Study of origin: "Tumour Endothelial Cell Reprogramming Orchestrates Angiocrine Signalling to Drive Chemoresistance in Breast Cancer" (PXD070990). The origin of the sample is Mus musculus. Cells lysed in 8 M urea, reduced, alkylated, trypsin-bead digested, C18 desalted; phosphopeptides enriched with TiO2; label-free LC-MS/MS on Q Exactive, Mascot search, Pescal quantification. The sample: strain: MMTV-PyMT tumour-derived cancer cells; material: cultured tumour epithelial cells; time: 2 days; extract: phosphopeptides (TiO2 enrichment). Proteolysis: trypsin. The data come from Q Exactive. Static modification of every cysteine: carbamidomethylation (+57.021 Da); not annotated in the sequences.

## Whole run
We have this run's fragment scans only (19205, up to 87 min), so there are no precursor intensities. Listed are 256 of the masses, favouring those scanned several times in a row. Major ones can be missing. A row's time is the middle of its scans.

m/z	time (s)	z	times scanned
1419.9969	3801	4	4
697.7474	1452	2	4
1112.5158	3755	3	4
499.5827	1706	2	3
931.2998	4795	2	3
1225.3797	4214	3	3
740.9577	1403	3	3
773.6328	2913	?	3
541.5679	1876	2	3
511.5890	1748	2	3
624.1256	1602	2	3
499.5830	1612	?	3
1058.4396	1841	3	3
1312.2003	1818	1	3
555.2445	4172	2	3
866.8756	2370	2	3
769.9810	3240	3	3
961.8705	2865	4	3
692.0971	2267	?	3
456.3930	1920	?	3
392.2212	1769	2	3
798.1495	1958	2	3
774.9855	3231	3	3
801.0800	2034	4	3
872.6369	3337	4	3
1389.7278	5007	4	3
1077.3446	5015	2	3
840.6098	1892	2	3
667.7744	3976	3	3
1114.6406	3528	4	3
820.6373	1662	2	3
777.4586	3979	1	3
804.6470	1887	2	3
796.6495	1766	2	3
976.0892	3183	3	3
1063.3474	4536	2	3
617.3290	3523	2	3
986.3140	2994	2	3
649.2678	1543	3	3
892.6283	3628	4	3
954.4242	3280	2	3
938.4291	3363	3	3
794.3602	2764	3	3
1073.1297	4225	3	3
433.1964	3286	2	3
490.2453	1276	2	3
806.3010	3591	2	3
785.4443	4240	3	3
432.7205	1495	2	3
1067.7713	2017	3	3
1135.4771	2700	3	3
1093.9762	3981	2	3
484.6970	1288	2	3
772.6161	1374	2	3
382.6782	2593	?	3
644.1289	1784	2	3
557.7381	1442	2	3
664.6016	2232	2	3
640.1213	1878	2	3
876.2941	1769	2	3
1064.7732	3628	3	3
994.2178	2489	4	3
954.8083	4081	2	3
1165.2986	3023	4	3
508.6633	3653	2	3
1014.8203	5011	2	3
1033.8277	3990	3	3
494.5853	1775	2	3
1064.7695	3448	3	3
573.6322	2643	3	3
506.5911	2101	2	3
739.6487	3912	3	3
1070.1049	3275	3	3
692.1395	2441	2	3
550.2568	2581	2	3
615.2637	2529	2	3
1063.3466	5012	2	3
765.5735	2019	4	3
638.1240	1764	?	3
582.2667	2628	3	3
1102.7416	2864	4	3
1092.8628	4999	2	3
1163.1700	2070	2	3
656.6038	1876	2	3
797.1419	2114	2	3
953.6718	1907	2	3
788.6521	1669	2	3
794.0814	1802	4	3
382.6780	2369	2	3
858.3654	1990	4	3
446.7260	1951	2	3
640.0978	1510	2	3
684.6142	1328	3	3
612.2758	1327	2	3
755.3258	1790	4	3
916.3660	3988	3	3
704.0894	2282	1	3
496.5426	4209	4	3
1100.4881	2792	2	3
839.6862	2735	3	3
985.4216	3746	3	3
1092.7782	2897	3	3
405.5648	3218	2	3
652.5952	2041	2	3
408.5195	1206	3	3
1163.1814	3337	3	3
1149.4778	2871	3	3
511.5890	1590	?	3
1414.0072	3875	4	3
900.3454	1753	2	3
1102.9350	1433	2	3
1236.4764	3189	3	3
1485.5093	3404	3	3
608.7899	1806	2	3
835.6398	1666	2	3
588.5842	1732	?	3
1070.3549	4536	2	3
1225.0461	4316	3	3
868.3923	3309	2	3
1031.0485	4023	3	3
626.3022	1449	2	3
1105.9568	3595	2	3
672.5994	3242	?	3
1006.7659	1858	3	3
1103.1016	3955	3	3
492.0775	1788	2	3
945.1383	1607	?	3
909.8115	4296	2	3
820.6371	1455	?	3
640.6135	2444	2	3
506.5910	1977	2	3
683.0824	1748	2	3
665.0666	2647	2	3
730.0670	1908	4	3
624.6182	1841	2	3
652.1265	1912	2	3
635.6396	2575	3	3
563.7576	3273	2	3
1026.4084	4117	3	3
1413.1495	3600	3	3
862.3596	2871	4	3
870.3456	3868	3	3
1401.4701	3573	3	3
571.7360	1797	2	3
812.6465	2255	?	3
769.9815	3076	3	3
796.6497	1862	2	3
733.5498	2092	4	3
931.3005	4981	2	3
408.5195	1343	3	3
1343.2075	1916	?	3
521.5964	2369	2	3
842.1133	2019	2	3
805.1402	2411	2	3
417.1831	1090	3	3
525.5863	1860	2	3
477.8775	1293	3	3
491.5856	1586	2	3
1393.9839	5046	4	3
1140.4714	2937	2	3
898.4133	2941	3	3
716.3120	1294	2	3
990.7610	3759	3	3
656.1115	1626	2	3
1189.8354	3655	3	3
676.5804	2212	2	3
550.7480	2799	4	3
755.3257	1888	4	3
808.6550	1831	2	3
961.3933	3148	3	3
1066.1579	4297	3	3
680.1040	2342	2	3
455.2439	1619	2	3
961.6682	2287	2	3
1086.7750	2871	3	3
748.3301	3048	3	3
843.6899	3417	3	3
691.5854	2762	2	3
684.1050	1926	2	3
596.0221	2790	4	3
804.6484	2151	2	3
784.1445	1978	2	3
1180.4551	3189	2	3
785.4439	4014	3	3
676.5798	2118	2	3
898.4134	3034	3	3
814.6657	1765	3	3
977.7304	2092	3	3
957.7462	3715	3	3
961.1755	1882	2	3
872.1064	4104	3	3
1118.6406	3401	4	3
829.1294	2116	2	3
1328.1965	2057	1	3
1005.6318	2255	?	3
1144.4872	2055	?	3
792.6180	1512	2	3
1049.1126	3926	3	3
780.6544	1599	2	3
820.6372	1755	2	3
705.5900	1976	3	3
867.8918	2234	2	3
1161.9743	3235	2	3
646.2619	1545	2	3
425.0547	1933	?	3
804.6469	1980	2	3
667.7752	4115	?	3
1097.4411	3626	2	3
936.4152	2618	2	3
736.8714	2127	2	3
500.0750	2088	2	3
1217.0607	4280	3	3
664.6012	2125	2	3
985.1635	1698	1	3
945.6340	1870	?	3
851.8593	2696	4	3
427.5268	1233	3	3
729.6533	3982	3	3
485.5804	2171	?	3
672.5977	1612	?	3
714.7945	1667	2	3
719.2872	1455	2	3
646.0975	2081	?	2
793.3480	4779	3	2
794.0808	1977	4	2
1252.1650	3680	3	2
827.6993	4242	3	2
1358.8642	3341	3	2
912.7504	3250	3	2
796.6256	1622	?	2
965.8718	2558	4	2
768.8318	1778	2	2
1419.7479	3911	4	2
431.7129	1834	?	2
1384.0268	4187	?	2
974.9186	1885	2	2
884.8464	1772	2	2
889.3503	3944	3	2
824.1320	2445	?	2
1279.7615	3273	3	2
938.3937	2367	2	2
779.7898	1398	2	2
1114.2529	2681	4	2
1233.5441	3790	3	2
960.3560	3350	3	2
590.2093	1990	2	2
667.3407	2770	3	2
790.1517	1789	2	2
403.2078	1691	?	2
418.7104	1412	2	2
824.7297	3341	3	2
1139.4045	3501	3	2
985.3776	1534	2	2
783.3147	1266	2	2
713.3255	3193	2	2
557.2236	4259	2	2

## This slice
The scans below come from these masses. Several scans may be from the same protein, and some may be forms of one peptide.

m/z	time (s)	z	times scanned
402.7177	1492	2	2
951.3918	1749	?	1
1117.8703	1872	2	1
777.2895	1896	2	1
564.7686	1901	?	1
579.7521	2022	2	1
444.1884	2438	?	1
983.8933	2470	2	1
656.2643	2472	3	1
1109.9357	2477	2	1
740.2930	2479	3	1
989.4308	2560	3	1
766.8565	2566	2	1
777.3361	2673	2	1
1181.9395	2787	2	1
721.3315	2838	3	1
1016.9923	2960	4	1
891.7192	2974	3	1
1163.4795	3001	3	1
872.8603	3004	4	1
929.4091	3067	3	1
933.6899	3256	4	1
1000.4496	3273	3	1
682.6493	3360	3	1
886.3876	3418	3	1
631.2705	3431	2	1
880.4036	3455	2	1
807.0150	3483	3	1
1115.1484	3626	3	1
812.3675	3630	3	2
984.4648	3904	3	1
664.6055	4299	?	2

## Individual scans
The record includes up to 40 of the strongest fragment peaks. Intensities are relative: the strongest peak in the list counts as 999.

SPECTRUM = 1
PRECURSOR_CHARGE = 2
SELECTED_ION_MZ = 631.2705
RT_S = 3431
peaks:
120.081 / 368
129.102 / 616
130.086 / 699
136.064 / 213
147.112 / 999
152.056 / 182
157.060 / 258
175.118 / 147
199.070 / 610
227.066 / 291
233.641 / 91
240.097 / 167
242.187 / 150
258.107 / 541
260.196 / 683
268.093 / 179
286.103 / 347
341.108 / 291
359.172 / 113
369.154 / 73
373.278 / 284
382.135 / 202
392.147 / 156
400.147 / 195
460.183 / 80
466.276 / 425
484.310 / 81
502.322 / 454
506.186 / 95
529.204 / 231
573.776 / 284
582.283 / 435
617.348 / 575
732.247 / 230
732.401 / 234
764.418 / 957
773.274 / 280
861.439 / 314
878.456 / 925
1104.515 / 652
What it could be:
- SS[Phospho]ENFDELLK (0.70)
- S[Phospho]SENFDELLK (0.30)
Fragment assignments under the best match: y(1)+ 147.112; y(2)+ 260.196; y(3)+ 373.278; y(4)+ 502.322; y(5)+ 617.348; y(6)+ 764.418; y(7)+ 878.456; y(1)-H2O+ 129.102; y(1)-NH3+ 130.086; y(2)-H2O+ 242.187; y(4)-H2O+ 484.310; y(7)-NH3+ 861.439; b(2)-H3PO4+ 157.060; b(3)-H3PO4+ 286.103; b(4)-H3PO4+ 400.147; prec-H3PO4++ 582.283; internal FDE 392.147; internal ENFD 506.186; immonium F 120.081

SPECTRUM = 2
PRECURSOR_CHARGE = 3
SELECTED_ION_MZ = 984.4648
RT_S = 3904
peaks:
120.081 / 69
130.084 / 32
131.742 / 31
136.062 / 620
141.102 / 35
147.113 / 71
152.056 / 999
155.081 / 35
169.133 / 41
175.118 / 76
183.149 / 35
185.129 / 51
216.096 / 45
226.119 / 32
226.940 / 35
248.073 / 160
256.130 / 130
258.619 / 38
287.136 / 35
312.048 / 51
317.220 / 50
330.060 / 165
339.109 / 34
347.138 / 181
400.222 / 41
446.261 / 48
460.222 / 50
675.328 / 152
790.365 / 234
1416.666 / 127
What it could be:
- SCVLFNCAALASQIAAEQNLDNDEGLK (0.90)
Fragment assignments: y(1)+ 147.113; y(3)+ 317.220; y(4)+ 446.261; y(6)+ 675.328; y(7)+ 790.365; y(13)+ 1416.666; b(2)+ 248.073; b(3)+ 347.138; b(4)+ 460.222; y(1)-NH3+ 130.084; internal ASQ 287.136; internal LASQ 400.222; immonium F 120.081

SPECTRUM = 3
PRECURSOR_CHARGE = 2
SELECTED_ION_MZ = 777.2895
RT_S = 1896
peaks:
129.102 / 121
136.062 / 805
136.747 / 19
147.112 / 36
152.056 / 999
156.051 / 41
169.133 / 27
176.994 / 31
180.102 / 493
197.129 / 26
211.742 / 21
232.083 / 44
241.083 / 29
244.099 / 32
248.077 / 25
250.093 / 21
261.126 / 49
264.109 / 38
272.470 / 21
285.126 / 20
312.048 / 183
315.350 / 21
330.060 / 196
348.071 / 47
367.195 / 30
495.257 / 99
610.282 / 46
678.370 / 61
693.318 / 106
What it could be:
- LM[Oxidation]EDEET[Phospho]DQGYK (0.90)
Fragment assignments: y(1)+ 147.112; y(3)+ 367.195; y(4)+ 495.257; y(5)+ 610.282; b(2)+ 261.126; y(1)-H2O+ 129.102; y(6)-H3PO4+ 693.318; b(2)-CH4SO+ 197.129

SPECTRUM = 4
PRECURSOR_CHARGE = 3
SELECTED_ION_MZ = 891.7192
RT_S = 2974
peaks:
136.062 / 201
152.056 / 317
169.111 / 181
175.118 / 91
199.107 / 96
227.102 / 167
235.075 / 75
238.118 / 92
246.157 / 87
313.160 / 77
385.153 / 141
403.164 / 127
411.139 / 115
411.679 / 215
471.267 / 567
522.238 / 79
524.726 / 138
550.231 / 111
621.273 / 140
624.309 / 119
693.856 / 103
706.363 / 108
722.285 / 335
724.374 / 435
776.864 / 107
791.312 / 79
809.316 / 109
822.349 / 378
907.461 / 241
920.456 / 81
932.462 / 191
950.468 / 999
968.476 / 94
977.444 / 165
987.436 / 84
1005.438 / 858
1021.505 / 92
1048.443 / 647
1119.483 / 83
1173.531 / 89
What it could be:
- SRS[Phospho]PVDSPVPASM[Oxidation]FAPEPSS[Phospho]PGAAR (0.70)
- SRS[Phospho]PVDSPVPASM[Oxidation]FAPEPS[Phospho]SPGAAR (0.10)
- S[Phospho]RSPVDSPVPASM[Oxidation]FAPEPSS[Phospho]PGAAR (0.05)
Fragment assignments under the best match: y(1)+ 175.118; y(2)+ 246.157; y(5)+ 471.267; y(8)+ 822.349; y(8)++ 411.679; y(10)+ 1048.443; y(10)++ 524.726; y(11)+ 1119.483; b(3)+ 411.139; b(6)+ 722.285; b(7)+ 809.316; b(9)+ 1005.438; b(11)+ 1173.531; y(8)-H3PO4+ 724.374; y(8)-NH3++ 403.164; y(10)-H3PO4+ 950.468; y(11)-H3PO4+ 1021.505; b(3)-H3PO4+ 313.160; b(6)-H3PO4+ 624.309; b(7)-H2O+ 791.312; b(9)-H3PO4+ 907.461; b(9)-H2O+ 987.436; a(9)+ 977.444; internal PE-CO 199.107; internal PE 227.102; internal SM[Oxidation] 235.075; internal PASM[Oxidation]F 550.231; internal PASM[Oxidation]FA 621.273

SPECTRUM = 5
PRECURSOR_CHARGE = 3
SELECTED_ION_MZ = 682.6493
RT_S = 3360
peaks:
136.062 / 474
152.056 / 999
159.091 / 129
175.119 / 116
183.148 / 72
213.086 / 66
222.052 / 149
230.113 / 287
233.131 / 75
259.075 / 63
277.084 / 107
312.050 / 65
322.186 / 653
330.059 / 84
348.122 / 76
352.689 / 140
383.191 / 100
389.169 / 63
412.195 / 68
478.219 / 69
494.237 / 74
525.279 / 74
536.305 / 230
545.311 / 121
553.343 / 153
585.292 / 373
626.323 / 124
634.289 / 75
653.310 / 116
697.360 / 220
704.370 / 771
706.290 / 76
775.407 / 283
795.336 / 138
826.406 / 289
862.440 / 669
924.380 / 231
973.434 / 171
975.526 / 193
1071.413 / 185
What it could be:
- S[Phospho]RADLTAEM[Oxidation]ISAPLGDFR (0.90)
- SRADLT[Phospho]AEM[Oxidation]ISAPLGDFR (0.10)
Fragment assignments under the best match: y(1)+ 175.119; y(2)+ 322.186; y(4)+ 494.237; y(6)+ 704.370; y(6)++ 352.689; y(7)+ 775.407; y(8)+ 862.440; y(9)+ 975.526; y(15)++ 826.406; b(7)+ 795.336; b(8)+ 924.380; b(9)+ 1071.413; y(12)-NH3++ 653.310; b(4)-H3PO4+ 412.195; b(5)-H3PO4+ 525.279; b(6)-H3PO4+ 626.323; b(6)-H2O+ 706.290; b(7)-H3PO4+ 697.360; b(7)-H2O++ 389.169; b(9)-H3PO4+ 973.434; internal EM[Oxidation]-H2O 259.075; internal EM[Oxidation] 277.084; internal AEM[Oxidation] 348.122; internal PLGD 383.191

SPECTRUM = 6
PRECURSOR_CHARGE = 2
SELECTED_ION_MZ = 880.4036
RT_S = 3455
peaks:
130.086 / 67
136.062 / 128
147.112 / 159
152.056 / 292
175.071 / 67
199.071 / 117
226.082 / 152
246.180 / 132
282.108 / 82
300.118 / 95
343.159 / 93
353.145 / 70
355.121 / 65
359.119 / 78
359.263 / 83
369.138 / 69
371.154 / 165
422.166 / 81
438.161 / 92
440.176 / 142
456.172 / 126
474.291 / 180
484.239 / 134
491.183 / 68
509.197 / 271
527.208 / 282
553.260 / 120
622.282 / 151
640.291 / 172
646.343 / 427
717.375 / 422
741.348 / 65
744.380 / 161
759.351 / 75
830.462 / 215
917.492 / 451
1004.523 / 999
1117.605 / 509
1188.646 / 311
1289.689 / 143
What it could be:
- SSS[Phospho]ETALSSLAGDDIVK (0.95)
Fragment assignments: y(1)+ 147.112; y(2)+ 246.180; y(3)+ 359.263; y(4)+ 474.291; y(6)+ 646.343; y(7)+ 717.375; y(8)+ 830.462; y(9)+ 917.492; y(10)+ 1004.523; y(11)+ 1117.605; y(12)+ 1188.646; y(13)+ 1289.689; b(2)+ 175.071; y(1)-NH3+ 130.086; y(15)-H3PO4++ 744.380; internal AGDD 359.119

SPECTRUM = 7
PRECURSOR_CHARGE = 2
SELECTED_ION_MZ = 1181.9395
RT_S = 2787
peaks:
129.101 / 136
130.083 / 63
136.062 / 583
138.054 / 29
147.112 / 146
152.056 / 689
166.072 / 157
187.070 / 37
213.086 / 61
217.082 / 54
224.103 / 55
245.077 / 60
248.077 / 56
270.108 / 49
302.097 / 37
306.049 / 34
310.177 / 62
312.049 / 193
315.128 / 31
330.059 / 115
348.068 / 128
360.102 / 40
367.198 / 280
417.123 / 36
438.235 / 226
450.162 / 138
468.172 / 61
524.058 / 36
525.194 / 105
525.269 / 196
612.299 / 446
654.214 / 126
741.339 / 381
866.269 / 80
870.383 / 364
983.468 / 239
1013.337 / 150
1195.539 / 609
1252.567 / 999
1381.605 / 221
What it could be:
- DEDGES[Phospho]GPDEGPDLEESSAGYK (0.99)
Fragment assignments: y(1)+ 147.112; y(2)+ 310.177; y(3)+ 367.198; y(4)+ 438.235; y(5)+ 525.269; y(6)+ 612.299; y(7)+ 741.339; y(8)+ 870.383; y(9)+ 983.468; y(11)+ 1195.539; y(12)+ 1252.567; y(13)+ 1381.605; b(2)+ 245.077; b(3)+ 360.102; b(4)+ 417.123; y(1)-H2O+ 129.101; b(10)-H3PO4+ 1013.337; a(2)+ 217.082; internal GE 187.070; internal PD 213.086; internal GPD 270.108; internal EDG 302.097

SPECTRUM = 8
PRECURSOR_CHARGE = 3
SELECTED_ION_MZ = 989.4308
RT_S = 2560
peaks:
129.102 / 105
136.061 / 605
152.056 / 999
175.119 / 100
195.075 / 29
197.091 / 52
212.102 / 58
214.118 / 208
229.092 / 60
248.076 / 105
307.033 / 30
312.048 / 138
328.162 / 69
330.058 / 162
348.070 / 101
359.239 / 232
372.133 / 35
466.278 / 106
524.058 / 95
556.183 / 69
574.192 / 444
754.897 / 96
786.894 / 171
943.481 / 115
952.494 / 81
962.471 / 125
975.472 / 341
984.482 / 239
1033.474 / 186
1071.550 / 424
What it could be:
- VNNPGGCSDPQTS[Phospho]PEM[Oxidation]KPHSYLDAIR (0.80)
- VNNPGGCSDPQT[Phospho]SPEM[Oxidation]KPHSYLDAIR (0.10)
Fragment assignments under the best match: y(1)+ 175.119; y(3)+ 359.239; y(9)+ 1071.550; y(13)++ 786.894; y(17)++ 1033.474; b(2)+ 214.118; b(3)+ 328.162; y(13)-CH4SO++ 754.897; y(17)-H3PO4++ 984.482; b(2)-NH3+ 197.091; internal PGG 212.102; internal PGGC 372.133; internal PGGCSD 574.192

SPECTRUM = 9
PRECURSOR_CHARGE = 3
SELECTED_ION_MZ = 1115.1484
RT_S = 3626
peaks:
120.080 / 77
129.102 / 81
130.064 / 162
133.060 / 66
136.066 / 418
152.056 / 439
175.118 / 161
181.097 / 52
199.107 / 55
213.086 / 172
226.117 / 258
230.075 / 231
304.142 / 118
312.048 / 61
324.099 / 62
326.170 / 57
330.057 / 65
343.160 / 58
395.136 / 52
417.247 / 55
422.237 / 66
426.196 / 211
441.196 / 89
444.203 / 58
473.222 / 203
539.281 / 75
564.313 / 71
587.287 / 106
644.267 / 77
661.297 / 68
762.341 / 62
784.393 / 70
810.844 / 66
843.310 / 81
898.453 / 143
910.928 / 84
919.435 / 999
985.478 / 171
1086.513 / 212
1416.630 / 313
What it could be:
- TGNPQYTYNNWS[Phospho]PPVQSNETSNGYFLER (0.65)
- TGNPQYTY[Phospho]NNWSPPVQSNETSNGYFLER (0.20)
Fragment assignments under the best match: y(1)+ 175.118; y(3)+ 417.247; y(4)+ 564.313; y(6)+ 784.393; y(7)+ 898.453; y(8)+ 985.478; y(9)+ 1086.513; y(12)+ 1416.630; y(16)++ 919.435; b(6)+ 661.297; b(7)+ 762.341; y(16)-NH3++ 910.928; b(6)-NH3+ 644.267; internal PQ 226.117; internal PPVQ 422.237; immonium F 120.080

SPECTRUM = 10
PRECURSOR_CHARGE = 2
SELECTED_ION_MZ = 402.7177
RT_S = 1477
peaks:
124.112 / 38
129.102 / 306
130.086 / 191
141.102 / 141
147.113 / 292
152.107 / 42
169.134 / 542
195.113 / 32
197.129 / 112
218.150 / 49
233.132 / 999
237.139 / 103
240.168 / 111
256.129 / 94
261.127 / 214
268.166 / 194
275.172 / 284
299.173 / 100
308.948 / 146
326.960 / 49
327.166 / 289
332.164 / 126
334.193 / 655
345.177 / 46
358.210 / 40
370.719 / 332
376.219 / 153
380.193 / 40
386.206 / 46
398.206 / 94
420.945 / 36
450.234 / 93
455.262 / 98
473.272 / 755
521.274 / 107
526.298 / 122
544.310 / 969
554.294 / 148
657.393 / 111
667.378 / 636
What it could be: unknown

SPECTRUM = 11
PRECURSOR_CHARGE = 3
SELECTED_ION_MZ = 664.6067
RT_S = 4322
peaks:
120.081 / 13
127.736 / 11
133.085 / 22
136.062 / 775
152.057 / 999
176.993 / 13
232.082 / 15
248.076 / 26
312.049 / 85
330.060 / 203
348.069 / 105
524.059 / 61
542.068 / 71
What it could be: unknown

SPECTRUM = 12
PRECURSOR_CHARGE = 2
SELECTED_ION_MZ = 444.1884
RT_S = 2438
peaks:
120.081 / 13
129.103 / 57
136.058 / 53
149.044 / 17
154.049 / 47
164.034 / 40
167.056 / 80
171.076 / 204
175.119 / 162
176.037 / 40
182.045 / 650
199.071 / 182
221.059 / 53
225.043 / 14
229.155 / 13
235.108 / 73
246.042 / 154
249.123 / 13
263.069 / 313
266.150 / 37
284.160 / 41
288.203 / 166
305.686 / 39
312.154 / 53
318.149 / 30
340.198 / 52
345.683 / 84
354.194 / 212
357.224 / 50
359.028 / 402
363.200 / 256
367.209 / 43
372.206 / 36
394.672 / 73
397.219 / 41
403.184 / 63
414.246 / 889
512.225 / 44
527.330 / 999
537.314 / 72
What it could be:
- DM[Oxidation]LGS[Phospho]LR (0.99)
Fragment assignments: y(1)+ 175.119; y(2)+ 288.203; y(4)+ 512.225; b(2)+ 263.069; y(3)-H3PO4+ 357.224; y(4)-H3PO4+ 414.246; y(5)-H3PO4+ 527.330; b(2)-CH4SO+ 199.071; b(3)-CH4SO+ 312.154; internal M[Oxidation]LG 318.149

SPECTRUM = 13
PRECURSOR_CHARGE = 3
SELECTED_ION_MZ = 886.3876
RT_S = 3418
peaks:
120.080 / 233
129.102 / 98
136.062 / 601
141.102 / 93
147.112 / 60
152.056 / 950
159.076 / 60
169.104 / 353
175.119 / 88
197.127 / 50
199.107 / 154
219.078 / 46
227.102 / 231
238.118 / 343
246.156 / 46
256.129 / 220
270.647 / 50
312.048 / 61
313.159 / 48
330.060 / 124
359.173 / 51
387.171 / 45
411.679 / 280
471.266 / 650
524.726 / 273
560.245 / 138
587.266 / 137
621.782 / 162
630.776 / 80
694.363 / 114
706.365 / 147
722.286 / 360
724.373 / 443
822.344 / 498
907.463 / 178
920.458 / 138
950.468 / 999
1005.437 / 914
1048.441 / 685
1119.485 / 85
What it could be:
- SRS[Phospho]PVDSPVPASMFAPEPSS[Phospho]PGAAR (0.70)
- S[Phospho]RSPVDSPVPASMFAPEPSS[Phospho]PGAAR (0.10)
- SRS[Phospho]PVDSPVPASMFAPEPS[Phospho]SPGAAR (0.10)
Fragment assignments under the best match: y(1)+ 175.119; y(2)+ 246.156; y(5)+ 471.266; y(8)+ 822.344; y(8)++ 411.679; y(10)+ 1048.441; y(10)++ 524.726; y(11)+ 1119.485; y(11)++ 560.245; b(6)+ 722.286; b(9)+ 1005.437; b(11)++ 587.266; y(6)-H3PO4++ 270.647; y(8)-H3PO4+ 724.373; y(10)-H3PO4+ 950.468; b(3)-H3PO4+ 313.159; b(9)-H3PO4+ 907.463; b(12)-H2O++ 621.782; internal AS 159.076; internal PV 197.127; internal PE-CO 199.107; internal SM 219.078; internal PE 227.102; internal PAS-H2O 238.118; internal PAS 256.129; internal PASM 387.171; immonium F 120.080

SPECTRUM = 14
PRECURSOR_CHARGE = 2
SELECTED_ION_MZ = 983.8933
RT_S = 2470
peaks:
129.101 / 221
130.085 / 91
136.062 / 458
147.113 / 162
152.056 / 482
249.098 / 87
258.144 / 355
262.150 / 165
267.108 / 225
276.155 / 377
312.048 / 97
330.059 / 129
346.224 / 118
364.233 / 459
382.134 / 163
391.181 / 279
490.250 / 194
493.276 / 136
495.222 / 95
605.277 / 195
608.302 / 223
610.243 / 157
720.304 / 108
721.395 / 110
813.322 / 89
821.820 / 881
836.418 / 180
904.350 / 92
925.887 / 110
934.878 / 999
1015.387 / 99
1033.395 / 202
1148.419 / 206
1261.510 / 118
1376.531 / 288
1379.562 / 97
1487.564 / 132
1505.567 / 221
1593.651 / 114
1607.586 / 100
What it could be:
- LLHEDLDES[Phospho]DDDVDEK (0.99)
Fragment assignments: y(1)+ 147.113; y(2)+ 276.155; y(3)+ 391.181; y(4)+ 490.250; y(5)+ 605.277; y(6)+ 720.304; b(3)+ 364.233; b(4)+ 493.276; b(5)+ 608.302; b(7)+ 836.418; y(1)-H2O+ 129.101; y(1)-NH3+ 130.085; y(2)-H2O+ 258.144; y(8)-H3PO4+ 904.350; y(9)-H3PO4+ 1033.395; y(10)-H3PO4+ 1148.419; y(11)-H3PO4+ 1261.510; y(12)-H3PO4+ 1376.531; y(13)-H3PO4+ 1505.567; y(14)-H3PO4++ 821.820; b(3)-H2O+ 346.224; b(12)-H3PO4+ 1379.562; b(14)-H3PO4+ 1593.651; internal HE-H2O 249.098; internal HE 267.108; internal HED 382.134; internal LHED 495.222

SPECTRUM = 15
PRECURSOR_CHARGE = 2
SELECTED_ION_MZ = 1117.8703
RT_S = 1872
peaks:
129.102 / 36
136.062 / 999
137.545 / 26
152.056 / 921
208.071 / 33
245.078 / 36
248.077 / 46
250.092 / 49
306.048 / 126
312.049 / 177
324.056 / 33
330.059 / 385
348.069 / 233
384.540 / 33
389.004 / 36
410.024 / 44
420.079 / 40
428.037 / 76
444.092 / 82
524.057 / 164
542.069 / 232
What it could be: unknown

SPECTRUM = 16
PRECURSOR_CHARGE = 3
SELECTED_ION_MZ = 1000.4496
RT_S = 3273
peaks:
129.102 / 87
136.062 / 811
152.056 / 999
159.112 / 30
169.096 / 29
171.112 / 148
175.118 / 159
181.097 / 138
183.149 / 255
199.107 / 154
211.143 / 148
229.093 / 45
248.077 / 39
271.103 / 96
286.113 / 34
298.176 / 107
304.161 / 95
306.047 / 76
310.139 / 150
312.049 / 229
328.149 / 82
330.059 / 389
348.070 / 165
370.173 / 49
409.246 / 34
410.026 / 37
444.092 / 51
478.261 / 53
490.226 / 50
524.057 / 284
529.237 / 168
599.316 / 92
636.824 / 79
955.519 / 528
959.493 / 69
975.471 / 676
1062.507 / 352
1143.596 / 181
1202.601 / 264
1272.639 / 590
What it could be:
- S[Phospho]NSVDTGPSSSLSTPTEPLSPTSSLGEER (0.20)
- SNSVDTGPSSSLST[Phospho]PTEPLSPTSSLGEER (0.20)
- SNSVDTGPSSSLS[Phospho]TPTEPLSPTSSLGEER (0.10)
- SNS[Phospho]VDTGPSSSLSTPTEPLSPTSSLGEER (0.10)
- other (0.40)
Fragment assignments under the best match: y(1)+ 175.118; y(2)+ 304.161; y(4)+ 490.226; y(9)+ 975.471; y(10)+ 1062.507; y(12)+ 1272.639; y(12)++ 636.824; b(3)-H3PO4+ 271.103; b(4)-H3PO4+ 370.173; internal PLS 298.176; internal PTE-H2O 310.139; internal PTE 328.149

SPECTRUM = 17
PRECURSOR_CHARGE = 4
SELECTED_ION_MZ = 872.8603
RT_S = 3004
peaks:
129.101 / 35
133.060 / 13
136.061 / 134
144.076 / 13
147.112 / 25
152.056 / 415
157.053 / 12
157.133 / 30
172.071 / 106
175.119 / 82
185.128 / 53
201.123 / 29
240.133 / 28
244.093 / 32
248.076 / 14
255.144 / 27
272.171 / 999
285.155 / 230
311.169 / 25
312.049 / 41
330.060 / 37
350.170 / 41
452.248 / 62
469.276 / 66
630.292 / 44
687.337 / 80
What it could be:
- NGILAIEGTGSDVDDDM[Oxidation]S[Phospho]GDEKQDNESNVDPR (0.25)
- NGILAIEGTGS[Phospho]DVDDDM[Oxidation]SGDEKQDNESNVDPR (0.20)
- NGILAIEGT[Phospho]GSDVDDDM[Oxidation]SGDEKQDNESNVDPR (0.10)
- other (0.45)
Fragment assignments under the best match: y(1)+ 175.119; y(2)+ 272.171; y(6)+ 687.337; b(2)+ 172.071; b(3)+ 285.155; b(5)+ 469.276; y(2)-NH3+ 255.144; b(5)-NH3+ 452.248; a(2)+ 144.076; internal LA-CO 157.133; internal LA 185.128; internal QD 244.093

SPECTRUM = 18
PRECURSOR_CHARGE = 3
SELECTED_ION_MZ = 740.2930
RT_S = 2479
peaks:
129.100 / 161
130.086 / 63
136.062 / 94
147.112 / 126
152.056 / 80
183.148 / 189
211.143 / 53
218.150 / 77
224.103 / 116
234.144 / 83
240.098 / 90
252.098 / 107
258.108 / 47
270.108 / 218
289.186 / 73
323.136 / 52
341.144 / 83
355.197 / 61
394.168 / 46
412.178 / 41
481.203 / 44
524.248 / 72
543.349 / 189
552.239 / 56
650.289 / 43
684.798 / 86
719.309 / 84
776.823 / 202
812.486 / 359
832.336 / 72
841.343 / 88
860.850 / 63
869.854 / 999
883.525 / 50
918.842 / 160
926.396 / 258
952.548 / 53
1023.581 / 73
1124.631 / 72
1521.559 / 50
What it could be:
- DGPLGEDS[Phospho]ERYDEEEEAAK (0.99)
Fragment assignments: y(1)+ 147.112; y(2)+ 218.150; y(3)+ 289.186; y(11)++ 684.798; y(15)++ 918.842; b(3)+ 270.108; y(1)-NH3+ 130.086; y(12)-H3PO4++ 719.309; y(13)-H3PO4++ 776.823; y(14)-H3PO4++ 841.343; y(15)-H3PO4++ 869.854; y(16)-H3PO4++ 926.396; b(3)-H2O+ 252.098; internal PL-CO 183.148; internal PL 211.143

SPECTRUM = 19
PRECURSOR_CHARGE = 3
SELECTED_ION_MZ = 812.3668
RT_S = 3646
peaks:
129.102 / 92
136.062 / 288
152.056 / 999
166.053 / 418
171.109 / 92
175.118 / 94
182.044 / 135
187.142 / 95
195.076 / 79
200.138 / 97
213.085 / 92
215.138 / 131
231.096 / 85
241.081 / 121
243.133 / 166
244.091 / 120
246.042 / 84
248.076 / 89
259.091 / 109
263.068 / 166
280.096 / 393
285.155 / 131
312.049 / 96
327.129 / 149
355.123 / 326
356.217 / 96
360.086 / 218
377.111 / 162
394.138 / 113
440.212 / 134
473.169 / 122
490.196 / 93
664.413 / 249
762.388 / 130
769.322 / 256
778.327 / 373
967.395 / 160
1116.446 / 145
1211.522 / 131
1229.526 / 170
What it could be:
- EENLSM[Oxidation]HQMLDQTLLELNNM[Oxidation] (0.80)
- EENLSMHQM[Oxidation]LDQTLLELNNM[Oxidation] (0.10)
Fragment assignments under the best match: y(1)+ 166.053; y(2)+ 280.096; y(3)+ 394.138; b(2)+ 259.091; b(9)+ 1116.446; b(10)+ 1229.526; y(2)-NH3+ 263.068; y(3)-NH3+ 377.111; y(4)-NH3+ 490.196; b(2)-H2O+ 241.081; b(3)-H2O+ 355.123; b(8)-H2O+ 967.395; b(10)-H2O+ 1211.522; b(13)-H2O++ 778.327; a(2)+ 231.096; internal TL-CO 187.142; internal TL 215.138; internal LE 243.133; internal EN 244.091; internal LLE 356.217

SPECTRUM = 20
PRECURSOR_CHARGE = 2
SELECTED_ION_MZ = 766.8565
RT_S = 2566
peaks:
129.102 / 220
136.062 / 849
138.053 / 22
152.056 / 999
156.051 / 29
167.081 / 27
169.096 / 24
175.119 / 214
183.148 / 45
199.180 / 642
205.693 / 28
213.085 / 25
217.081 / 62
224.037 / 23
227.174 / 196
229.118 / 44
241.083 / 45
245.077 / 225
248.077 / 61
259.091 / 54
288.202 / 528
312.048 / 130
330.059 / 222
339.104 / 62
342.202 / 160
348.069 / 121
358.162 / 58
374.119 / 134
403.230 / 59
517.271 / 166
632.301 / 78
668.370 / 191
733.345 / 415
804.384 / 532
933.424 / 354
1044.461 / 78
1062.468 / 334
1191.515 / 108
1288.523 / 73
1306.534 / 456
What it could be:
- LLDEEEATDNDLR (0.99)
Fragment assignments: y(1)+ 175.119; y(2)+ 288.202; y(3)+ 403.230; y(4)+ 517.271; y(5)+ 632.301; y(6)+ 733.345; y(7)+ 804.384; y(8)+ 933.424; y(9)+ 1062.468; y(10)+ 1191.515; y(11)+ 1306.534; b(2)+ 227.174; b(3)+ 342.202; y(9)-H2O+ 1044.461; y(11)-H2O+ 1288.523; a(2)+ 199.180; internal TD 217.081; internal LD 229.118; internal EE-H2O 241.083; internal DE 245.077; internal EE 259.091; internal LDE 358.162; internal DEE 374.119

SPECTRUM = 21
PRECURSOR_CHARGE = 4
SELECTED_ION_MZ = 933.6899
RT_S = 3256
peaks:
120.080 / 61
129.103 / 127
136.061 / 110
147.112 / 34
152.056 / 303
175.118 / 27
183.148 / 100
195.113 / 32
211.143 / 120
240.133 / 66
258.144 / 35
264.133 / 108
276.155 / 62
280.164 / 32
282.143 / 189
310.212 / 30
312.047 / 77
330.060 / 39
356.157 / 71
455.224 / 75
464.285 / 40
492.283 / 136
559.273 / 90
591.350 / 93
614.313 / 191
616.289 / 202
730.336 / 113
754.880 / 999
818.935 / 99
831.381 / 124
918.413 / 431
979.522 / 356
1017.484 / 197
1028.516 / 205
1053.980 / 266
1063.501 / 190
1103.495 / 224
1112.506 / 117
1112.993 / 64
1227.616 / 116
What it could be:
- EKSQDGGEFTSTGLALAS[Phospho]HQVPPSPLVSTNGPGEEK (0.25)
- EKSQDGGEFTS[Phospho]TGLALASHQVPPSPLVSTNGPGEEK (0.25)
- EKS[Phospho]QDGGEFTSTGLALASHQVPPSPLVSTNGPGEEK (0.20)
- EKSQDGGEFT[Phospho]STGLALASHQVPPSPLVSTNGPGEEK (0.10)
- other (0.20)
Fragment assignments under the best match: y(1)+ 147.112; y(2)+ 276.155; y(5)+ 559.273; y(6)+ 616.289; y(7)+ 730.336; y(8)+ 831.381; y(9)+ 918.413; y(10)+ 1017.484; y(12)+ 1227.616; y(12)++ 614.313; y(15)++ 754.880; b(2)+ 258.144; b(21)++ 1112.506; y(1)-H2O+ 129.103; b(2)-H2O+ 240.133; b(4)-H2O+ 455.224; b(21)-H3PO4++ 1063.501; b(21)-H2O++ 1103.495; internal PL-CO 183.148; internal PP 195.113; internal PL 211.143; internal PPS-H2O 264.133; internal PPS 282.143; internal PLV 310.212; internal PPSPL 492.283; internal PPSPLV 591.350; immonium F 120.080

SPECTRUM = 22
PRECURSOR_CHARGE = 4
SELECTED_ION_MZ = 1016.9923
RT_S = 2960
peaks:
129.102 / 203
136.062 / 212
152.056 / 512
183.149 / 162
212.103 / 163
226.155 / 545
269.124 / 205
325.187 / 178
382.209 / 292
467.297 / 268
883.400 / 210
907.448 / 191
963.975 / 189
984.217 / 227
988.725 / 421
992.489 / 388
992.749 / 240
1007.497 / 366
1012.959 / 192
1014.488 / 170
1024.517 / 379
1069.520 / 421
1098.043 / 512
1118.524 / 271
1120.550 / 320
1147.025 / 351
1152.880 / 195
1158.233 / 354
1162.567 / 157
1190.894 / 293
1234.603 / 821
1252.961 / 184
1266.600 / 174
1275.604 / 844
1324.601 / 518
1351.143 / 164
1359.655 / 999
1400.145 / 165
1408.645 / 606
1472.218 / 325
What it could be:
- LPNGLGGPNGFPKPAPEEGPPELNRQS[Phospho]PNSSSAATSVASR (0.85)
- other (0.15)
Fragment assignments: y(13)+ 1234.603; y(21)++ 1118.524; y(22)++ 1147.025; y(25)++ 1324.601; y(25)+++ 883.400; y(27)++ 1408.645; y(29)+++ 1014.488; y(33)+++ 1152.880; y(35)+++ 1190.894; y(39)++++ 988.725; b(3)+ 325.187; b(4)+ 382.209; b(11)+ 1024.517; y(19)-NH3++ 1012.959; y(21)-H3PO4++ 1069.520; y(22)-H3PO4++ 1098.043; y(23)-H3PO4++ 1162.567; y(25)-H3PO4++ 1275.604; y(27)-H3PO4++ 1359.655; y(27)-NH3++ 1400.145; y(29)-H3PO4++ 1472.218; b(11)-NH3+ 1007.497; a(2)+ 183.149; prec-H3PO4++++ 992.489; internal PN 212.103; internal PK 226.155; internal PNG 269.124

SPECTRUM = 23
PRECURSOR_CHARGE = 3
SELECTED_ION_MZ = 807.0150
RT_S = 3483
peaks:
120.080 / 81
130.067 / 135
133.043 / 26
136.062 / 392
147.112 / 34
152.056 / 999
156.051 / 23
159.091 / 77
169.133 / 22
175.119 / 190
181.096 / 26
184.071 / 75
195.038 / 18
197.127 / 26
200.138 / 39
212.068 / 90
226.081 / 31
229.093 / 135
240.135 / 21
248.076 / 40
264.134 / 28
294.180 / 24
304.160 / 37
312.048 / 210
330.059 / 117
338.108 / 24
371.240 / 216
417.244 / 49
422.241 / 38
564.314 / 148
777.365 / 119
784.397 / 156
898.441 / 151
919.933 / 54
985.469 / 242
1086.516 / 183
What it could be:
- NNWS[Phospho]PPVQSNETSNGYFLER (0.95)
Fragment assignments: y(1)+ 175.119; y(2)+ 304.160; y(3)+ 417.244; y(4)+ 564.314; y(6)+ 784.397; y(7)+ 898.441; y(8)+ 985.469; y(9)+ 1086.516; b(2)+ 229.093; b(2)-NH3+ 212.068; b(7)-H3PO4+ 777.365; internal PPV 294.180; internal PPVQ 422.241; immonium F 120.080; immonium W 159.091

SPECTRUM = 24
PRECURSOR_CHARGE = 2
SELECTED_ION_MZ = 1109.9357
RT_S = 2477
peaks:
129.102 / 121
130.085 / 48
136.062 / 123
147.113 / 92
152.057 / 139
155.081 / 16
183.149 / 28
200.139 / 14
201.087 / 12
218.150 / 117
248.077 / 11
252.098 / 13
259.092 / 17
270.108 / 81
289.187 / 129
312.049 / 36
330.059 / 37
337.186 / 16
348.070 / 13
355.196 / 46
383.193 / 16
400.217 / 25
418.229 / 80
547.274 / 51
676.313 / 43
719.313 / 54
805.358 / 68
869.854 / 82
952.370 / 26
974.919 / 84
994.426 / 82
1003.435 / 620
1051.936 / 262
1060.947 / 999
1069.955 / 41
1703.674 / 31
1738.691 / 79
Same neutral mass as scan 18, at another charge and at about the same time. Recurring here: that scan's b(3)+, y(1)+, y(2)+ and y(3)+.
What it could be:
- DGPLGEDS[Phospho]ERYDEEEEAAK (0.99)
Fragment assignments: y(1)+ 147.113; y(2)+ 218.150; y(3)+ 289.187; y(4)+ 418.229; y(5)+ 547.274; y(6)+ 676.313; y(7)+ 805.358; b(3)+ 270.108; b(4)+ 383.193; y(1)-H2O+ 129.102; y(1)-NH3+ 130.085; y(2)-H2O+ 200.139; y(4)-H2O+ 400.217; y(12)-H3PO4++ 719.313; y(15)-H3PO4+ 1738.691; y(15)-H3PO4++ 869.854; y(17)-H3PO4++ 974.919; y(18)-H3PO4++ 1003.435; b(3)-H2O+ 252.098; b(15)-H3PO4+ 1703.674; b(17)-H3PO4++ 952.370; a(4)+ 355.196; prec-H3PO4++ 1060.947; internal GP 155.081; internal EA 201.087; internal EE 259.092

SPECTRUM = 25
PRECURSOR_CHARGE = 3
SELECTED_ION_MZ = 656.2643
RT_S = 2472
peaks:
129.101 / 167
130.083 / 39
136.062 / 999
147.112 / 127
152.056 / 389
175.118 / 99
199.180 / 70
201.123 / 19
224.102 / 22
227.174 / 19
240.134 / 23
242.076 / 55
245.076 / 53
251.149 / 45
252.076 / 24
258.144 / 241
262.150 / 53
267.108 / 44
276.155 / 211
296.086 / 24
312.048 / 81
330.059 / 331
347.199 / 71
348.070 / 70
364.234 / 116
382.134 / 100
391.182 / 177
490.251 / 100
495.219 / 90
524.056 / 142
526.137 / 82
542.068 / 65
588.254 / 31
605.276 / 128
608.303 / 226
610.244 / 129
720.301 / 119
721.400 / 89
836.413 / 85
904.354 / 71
Same neutral mass as scan 14, at another charge and at about the same time. Shared peaks include scan 14's b(5)+, b(7)+, y(1)+, y(2)+, y(3)+, y(4)+, y(5)+ and y(6)+.
What it could be:
- LLHEDLDES[Phospho]DDDVDEK (0.99)
Fragment assignments: y(1)+ 147.112; y(2)+ 276.155; y(3)+ 391.182; y(4)+ 490.251; y(5)+ 605.276; y(6)+ 720.301; b(2)+ 227.174; b(3)+ 364.234; b(5)+ 608.303; b(7)+ 836.413; y(1)-H2O+ 129.101; y(2)-H2O+ 258.144; y(5)-NH3+ 588.254; y(8)-H3PO4+ 904.354; a(2)+ 199.180; internal HED 382.134; internal LHED 495.219

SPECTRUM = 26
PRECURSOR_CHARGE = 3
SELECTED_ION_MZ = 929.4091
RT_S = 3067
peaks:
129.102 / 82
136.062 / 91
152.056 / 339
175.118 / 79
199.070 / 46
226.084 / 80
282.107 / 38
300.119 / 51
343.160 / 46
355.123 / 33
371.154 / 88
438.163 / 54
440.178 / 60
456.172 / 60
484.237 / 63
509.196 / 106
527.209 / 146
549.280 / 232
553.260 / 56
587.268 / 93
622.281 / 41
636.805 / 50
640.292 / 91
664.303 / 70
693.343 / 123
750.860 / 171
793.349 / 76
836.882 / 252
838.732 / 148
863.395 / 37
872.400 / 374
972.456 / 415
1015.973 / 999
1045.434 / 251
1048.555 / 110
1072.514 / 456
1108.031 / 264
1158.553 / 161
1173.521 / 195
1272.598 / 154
What it could be:
- SS[Phospho]SETALSSLAGDDIVKDHEDTCIR (0.55)
- SSS[Phospho]ETALSSLAGDDIVKDHEDTCIR (0.25)
- S[Phospho]SSETALSSLAGDDIVKDHEDTCIR (0.20)
Fragment assignments under the best match: y(1)+ 175.118; y(4)+ 549.280; y(5)+ 664.303; y(6)+ 793.349; y(8)+ 1045.434; y(9)+ 1173.521; y(9)++ 587.268; y(10)+ 1272.598; y(10)++ 636.805; y(11)++ 693.343; y(12)++ 750.860; y(14)++ 836.882; y(15)++ 872.400; y(17)++ 972.456; y(18)++ 1015.973; y(19)++ 1072.514; y(20)++ 1108.031; y(21)++ 1158.553; y(15)-H2O++ 863.395

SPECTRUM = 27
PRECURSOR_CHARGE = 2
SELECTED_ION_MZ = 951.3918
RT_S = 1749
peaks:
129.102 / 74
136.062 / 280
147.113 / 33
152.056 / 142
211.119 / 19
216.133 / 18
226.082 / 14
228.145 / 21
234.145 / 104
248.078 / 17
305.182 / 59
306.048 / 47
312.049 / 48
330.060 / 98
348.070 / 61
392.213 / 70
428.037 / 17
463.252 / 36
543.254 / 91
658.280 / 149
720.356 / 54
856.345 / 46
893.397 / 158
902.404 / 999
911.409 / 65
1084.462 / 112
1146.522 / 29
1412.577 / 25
What it could be:
- AREADDES[Phospho]LDEQASASK (0.99)
Fragment assignments: y(1)+ 147.113; y(2)+ 234.145; y(3)+ 305.182; y(4)+ 392.213; y(5)+ 463.252; y(7)+ 720.356; b(2)+ 228.145; b(5)+ 543.254; b(6)+ 658.280; y(1)-H2O+ 129.102; y(2)-H2O+ 216.133; y(11)-H3PO4+ 1146.522; b(2)-NH3+ 211.119; b(8)-H3PO4+ 856.345; b(10)-H3PO4+ 1084.462; prec-H3PO4++ 902.404

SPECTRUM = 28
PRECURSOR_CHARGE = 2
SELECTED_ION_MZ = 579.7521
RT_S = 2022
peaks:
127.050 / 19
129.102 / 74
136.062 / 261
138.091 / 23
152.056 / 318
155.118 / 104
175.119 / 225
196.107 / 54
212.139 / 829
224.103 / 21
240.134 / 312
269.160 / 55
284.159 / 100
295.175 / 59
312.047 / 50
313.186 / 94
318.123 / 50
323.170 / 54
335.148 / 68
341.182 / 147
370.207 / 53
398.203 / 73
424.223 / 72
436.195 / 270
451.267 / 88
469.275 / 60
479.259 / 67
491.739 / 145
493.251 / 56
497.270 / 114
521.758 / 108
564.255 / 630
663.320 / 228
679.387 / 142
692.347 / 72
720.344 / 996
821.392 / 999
What it could be:
- GS[Phospho]LTGVQTCR (0.99)
Fragment assignments: y(1)+ 175.119; y(2)+ 335.148; y(3)+ 436.195; y(4)+ 564.255; y(5)+ 663.320; y(6)+ 720.344; y(7)+ 821.392; y(2)-NH3+ 318.123; b(2)-H3PO4+ 127.050; b(3)-H3PO4+ 240.134; b(4)-H3PO4+ 341.182; b(5)-H3PO4+ 398.203; b(6)-H3PO4+ 497.270

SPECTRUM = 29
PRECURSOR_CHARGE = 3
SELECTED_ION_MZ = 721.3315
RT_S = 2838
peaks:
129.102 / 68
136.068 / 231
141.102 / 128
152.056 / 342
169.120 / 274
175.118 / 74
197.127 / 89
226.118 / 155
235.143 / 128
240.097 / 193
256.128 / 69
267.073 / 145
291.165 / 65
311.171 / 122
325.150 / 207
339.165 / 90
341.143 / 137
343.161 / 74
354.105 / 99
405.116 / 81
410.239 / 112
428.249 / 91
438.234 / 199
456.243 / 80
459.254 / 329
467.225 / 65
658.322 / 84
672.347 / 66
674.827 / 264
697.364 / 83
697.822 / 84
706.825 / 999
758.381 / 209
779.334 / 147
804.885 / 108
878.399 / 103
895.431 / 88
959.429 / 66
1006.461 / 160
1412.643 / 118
What it could be:
- S[Phospho]VSSIPVPQDIM[Oxidation]DTHPASGK (0.80)
- SVS[Phospho]SIPVPQDIM[Oxidation]DTHPASGK (0.10)
Fragment assignments under the best match: y(3)+ 291.165; y(5)+ 459.254; y(7)+ 697.364; y(9)+ 959.429; y(13)+ 1412.643; y(13)++ 706.825; y(15)++ 804.885; b(2)+ 267.073; b(3)+ 354.105; y(1)-H2O+ 129.102; y(13)-CH4SO++ 674.827; y(13)-H2O++ 697.822; b(3)-H3PO4+ 256.128; b(4)-H3PO4+ 343.161; b(5)-H3PO4+ 456.243; internal PQD 341.143

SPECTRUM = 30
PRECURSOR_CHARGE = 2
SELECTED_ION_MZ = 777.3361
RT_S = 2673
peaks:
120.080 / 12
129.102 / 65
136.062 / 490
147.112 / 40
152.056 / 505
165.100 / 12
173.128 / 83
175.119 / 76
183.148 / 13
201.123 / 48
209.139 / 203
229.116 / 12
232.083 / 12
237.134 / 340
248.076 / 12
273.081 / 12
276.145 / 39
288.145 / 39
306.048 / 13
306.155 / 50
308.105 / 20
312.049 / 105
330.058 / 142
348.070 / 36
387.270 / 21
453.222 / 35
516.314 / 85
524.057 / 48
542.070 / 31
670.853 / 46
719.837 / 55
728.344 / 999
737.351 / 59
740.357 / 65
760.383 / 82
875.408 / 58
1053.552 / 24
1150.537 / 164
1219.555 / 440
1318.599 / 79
What it could be:
- HVS[Phospho]FQDEDEIVR (0.99)
Fragment assignments: y(1)+ 175.119; y(3)+ 387.270; y(4)+ 516.314; y(6)+ 760.383; y(7)+ 875.408; y(9)+ 1150.537; b(2)+ 237.134; y(10)-H3PO4+ 1219.555; b(3)-H3PO4+ 306.155; b(4)-H3PO4+ 453.222; a(2)+ 209.139; prec-H3PO4++ 728.344; immonium F 120.080

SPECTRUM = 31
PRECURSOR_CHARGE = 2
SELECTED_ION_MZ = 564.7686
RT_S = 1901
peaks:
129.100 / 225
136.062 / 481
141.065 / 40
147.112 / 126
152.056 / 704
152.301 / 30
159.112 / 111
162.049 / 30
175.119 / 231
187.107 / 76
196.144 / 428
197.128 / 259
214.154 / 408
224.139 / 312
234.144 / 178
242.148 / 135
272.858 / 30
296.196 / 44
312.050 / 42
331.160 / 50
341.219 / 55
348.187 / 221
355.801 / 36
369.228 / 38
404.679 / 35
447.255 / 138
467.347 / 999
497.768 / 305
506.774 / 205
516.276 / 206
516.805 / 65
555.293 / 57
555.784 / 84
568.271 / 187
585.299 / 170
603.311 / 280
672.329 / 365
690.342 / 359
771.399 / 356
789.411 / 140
What it could be:
- QLVSSS[Phospho]VNSK (0.60)
- QLVSS[Phospho]SVNSK (0.25)
- QLVS[Phospho]SSVNSK (0.15)
Fragment assignments under the best match: y(1)+ 147.112; y(2)+ 234.144; y(3)+ 348.187; y(4)+ 447.255; b(2)+ 242.148; b(3)+ 341.219; y(1)-H2O+ 129.100; y(3)-NH3+ 331.160; y(5)-H3PO4+ 516.276; y(6)-H3PO4+ 603.311; y(7)-H3PO4+ 690.342; y(8)-H3PO4+ 789.411; b(2)-H2O+ 224.139; a(2)+ 214.154

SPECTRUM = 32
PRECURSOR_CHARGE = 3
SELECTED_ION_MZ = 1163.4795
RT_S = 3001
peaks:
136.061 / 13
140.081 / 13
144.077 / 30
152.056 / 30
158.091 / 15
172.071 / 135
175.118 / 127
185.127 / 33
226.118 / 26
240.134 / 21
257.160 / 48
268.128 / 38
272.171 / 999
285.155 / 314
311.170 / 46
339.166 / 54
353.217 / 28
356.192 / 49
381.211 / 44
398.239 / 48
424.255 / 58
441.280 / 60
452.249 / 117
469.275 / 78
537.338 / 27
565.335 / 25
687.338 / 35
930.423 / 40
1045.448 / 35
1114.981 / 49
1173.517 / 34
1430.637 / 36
What it could be:
- NGILAIEGTGSDVDDDM[Oxidation]S[Phospho]GDEKQDNESNVDPR (0.40)
- NGILAIEGTGS[Phospho]DVDDDM[Oxidation]SGDEKQDNESNVDPR (0.35)
- NGILAIEGT[Phospho]GSDVDDDM[Oxidation]SGDEKQDNESNVDPR (0.15)
Fragment assignments under the best match: y(1)+ 175.118; y(2)+ 272.171; y(6)+ 687.338; y(8)+ 930.423; y(9)+ 1045.448; y(10)+ 1173.517; y(12)+ 1430.637; b(2)+ 172.071; b(3)+ 285.155; b(4)+ 398.239; b(5)+ 469.275; y(1)-NH3+ 158.091; b(3)-NH3+ 268.128; b(4)-NH3+ 381.211; b(5)-NH3+ 452.249; b(6)-NH3+ 565.335; a(2)+ 144.077; a(3)+ 257.160; a(5)+ 441.280; internal LA 185.127

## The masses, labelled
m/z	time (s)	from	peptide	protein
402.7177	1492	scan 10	unknown	-
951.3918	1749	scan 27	AREADDES[Phospho]LDEQASASK	Cdc42ep4
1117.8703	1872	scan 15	unknown	-
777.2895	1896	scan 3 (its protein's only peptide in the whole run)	LM[Oxidation]EDEET[Phospho]DQGYK	Coil (rests on one peptide)
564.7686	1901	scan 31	QLVSSS[Phospho]VNSK (site uncertain)	Cdc42ep4
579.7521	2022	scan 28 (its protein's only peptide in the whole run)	GS[Phospho]LTGVQTCR	Cd248 (rests on one peptide)
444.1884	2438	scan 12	DM[Oxidation]LGS[Phospho]LR	Cdc42ep4
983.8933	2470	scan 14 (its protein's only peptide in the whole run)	LLHEDLDES[Phospho]DDDVDEK	Asap2 (rests on one peptide)
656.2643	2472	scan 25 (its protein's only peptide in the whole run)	LLHEDLDES[Phospho]DDDVDEK	Asap2 (rests on one peptide)
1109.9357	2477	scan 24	DGPLGEDS[Phospho]ERYDEEEEAAK	Gys1
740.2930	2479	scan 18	DGPLGEDS[Phospho]ERYDEEEEAAK	Gys1
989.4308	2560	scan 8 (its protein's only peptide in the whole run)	VNNPGGCSDPQTS[Phospho]PEM[Oxidation]KPHSYLDAIR (site uncertain)	Mkrn2 (rests on one peptide)
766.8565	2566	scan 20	LLDEEEATDNDLR	Pdcd6ip
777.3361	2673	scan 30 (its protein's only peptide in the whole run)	HVS[Phospho]FQDEDEIVR	Spred1 (rests on one peptide)
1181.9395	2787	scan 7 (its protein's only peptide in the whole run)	DEDGES[Phospho]GPDEGPDLEESSAGYK	Hdac5 (rests on one peptide)
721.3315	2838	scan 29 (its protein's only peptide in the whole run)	S[Phospho]VSSIPVPQDIM[Oxidation]DTHPASGK (site uncertain)	Atg16l1 (rests on one peptide)
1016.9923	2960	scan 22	LPNGLGGPNGFPKPAPEEGPPELNRQS[Phospho]PNSSSAATSVASR	Irf2bpl
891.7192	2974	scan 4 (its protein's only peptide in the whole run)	SRS[Phospho]PVDSPVPASM[Oxidation]FAPEPSS[Phospho]PGAAR (site uncertain)	Gtpbp1 (rests on one peptide)
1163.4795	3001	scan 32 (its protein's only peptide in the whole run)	NGILAIEGTGSDVDDDM[Oxidation]S[Phospho]GDEKQDNESNVDPR (site uncertain)	Usp9x (rests on one peptide)
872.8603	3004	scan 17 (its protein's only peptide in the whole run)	NGILAIEGTGSDVDDDM[Oxidation]S[Phospho]GDEKQDNESNVDPR (only a guess)	Usp9x, if the peptide is right (rests on one peptide)
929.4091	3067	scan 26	SS[Phospho]SETALSSLAGDDIVKDHEDTCIR (site uncertain)	Cdr2
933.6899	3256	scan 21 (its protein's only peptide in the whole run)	EKSQDGGEFTSTGLALAS[Phospho]HQVPPSPLVSTNGPGEEK (only a guess)	Homer3, if the peptide is right (rests on one peptide)
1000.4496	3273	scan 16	S[Phospho]NSVDTGPSSSLSTPTEPLSPTSSLGEER (only a guess)	Gys1, if the peptide is right
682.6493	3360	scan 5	S[Phospho]RADLTAEM[Oxidation]ISAPLGDFR (site uncertain)	Cdc42ep4
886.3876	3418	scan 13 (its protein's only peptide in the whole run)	SRS[Phospho]PVDSPVPASMFAPEPSS[Phospho]PGAAR (site uncertain)	Gtpbp1 (rests on one peptide)
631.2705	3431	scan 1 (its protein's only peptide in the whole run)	SS[Phospho]ENFDELLK (site uncertain)	Crabp1 (rests on one peptide)
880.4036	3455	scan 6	SSS[Phospho]ETALSSLAGDDIVK	Cdr2
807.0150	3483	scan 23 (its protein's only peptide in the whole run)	NNWS[Phospho]PPVQSNETSNGYFLER	Usp9x (rests on one peptide)
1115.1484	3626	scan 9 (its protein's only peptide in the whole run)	TGNPQYTYNNWS[Phospho]PPVQSNETSNGYFLER (site uncertain)	Usp9x (rests on one peptide)
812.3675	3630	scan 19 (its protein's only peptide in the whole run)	EENLSM[Oxidation]HQMLDQTLLELNNM[Oxidation] (site uncertain)	Tpm1 (or a close relative) (rests on one peptide)
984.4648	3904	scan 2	SCVLFNCAALASQIAAEQNLDNDEGLK	Pdcd6ip
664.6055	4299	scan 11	unknown	-

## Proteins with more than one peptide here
- Scans 2 and 20: 2 peptides of Programmed cell death 6-interacting protein (Pdcd6ip, Q9WU78). These scans cover residues 121-147 and 457-469 of its 869 residues.
- Scans 5, 12, 27 and 31: 4 peptides of Cdc42 effector protein 4 (Cdc42ep4, Q9JM96). These scans cover residues 6-15, 18-35, 57-73 and 99-105 of its 349 residues.
- Scans 6 and 26: 2 peptides of Cerebellar degeneration-related protein 2 (Cdr2, P97817). These scans cover residues 308-332 of its 455 residues.
- Scans 9, 23 and 32: 3 peptides of Ubiquitin carboxyl-terminal hydrolase 9X (Usp9x, P70398). These scans cover residues 1583-1614 and 2432-2459 of its 2559 residues. Scan 17 may belong here too.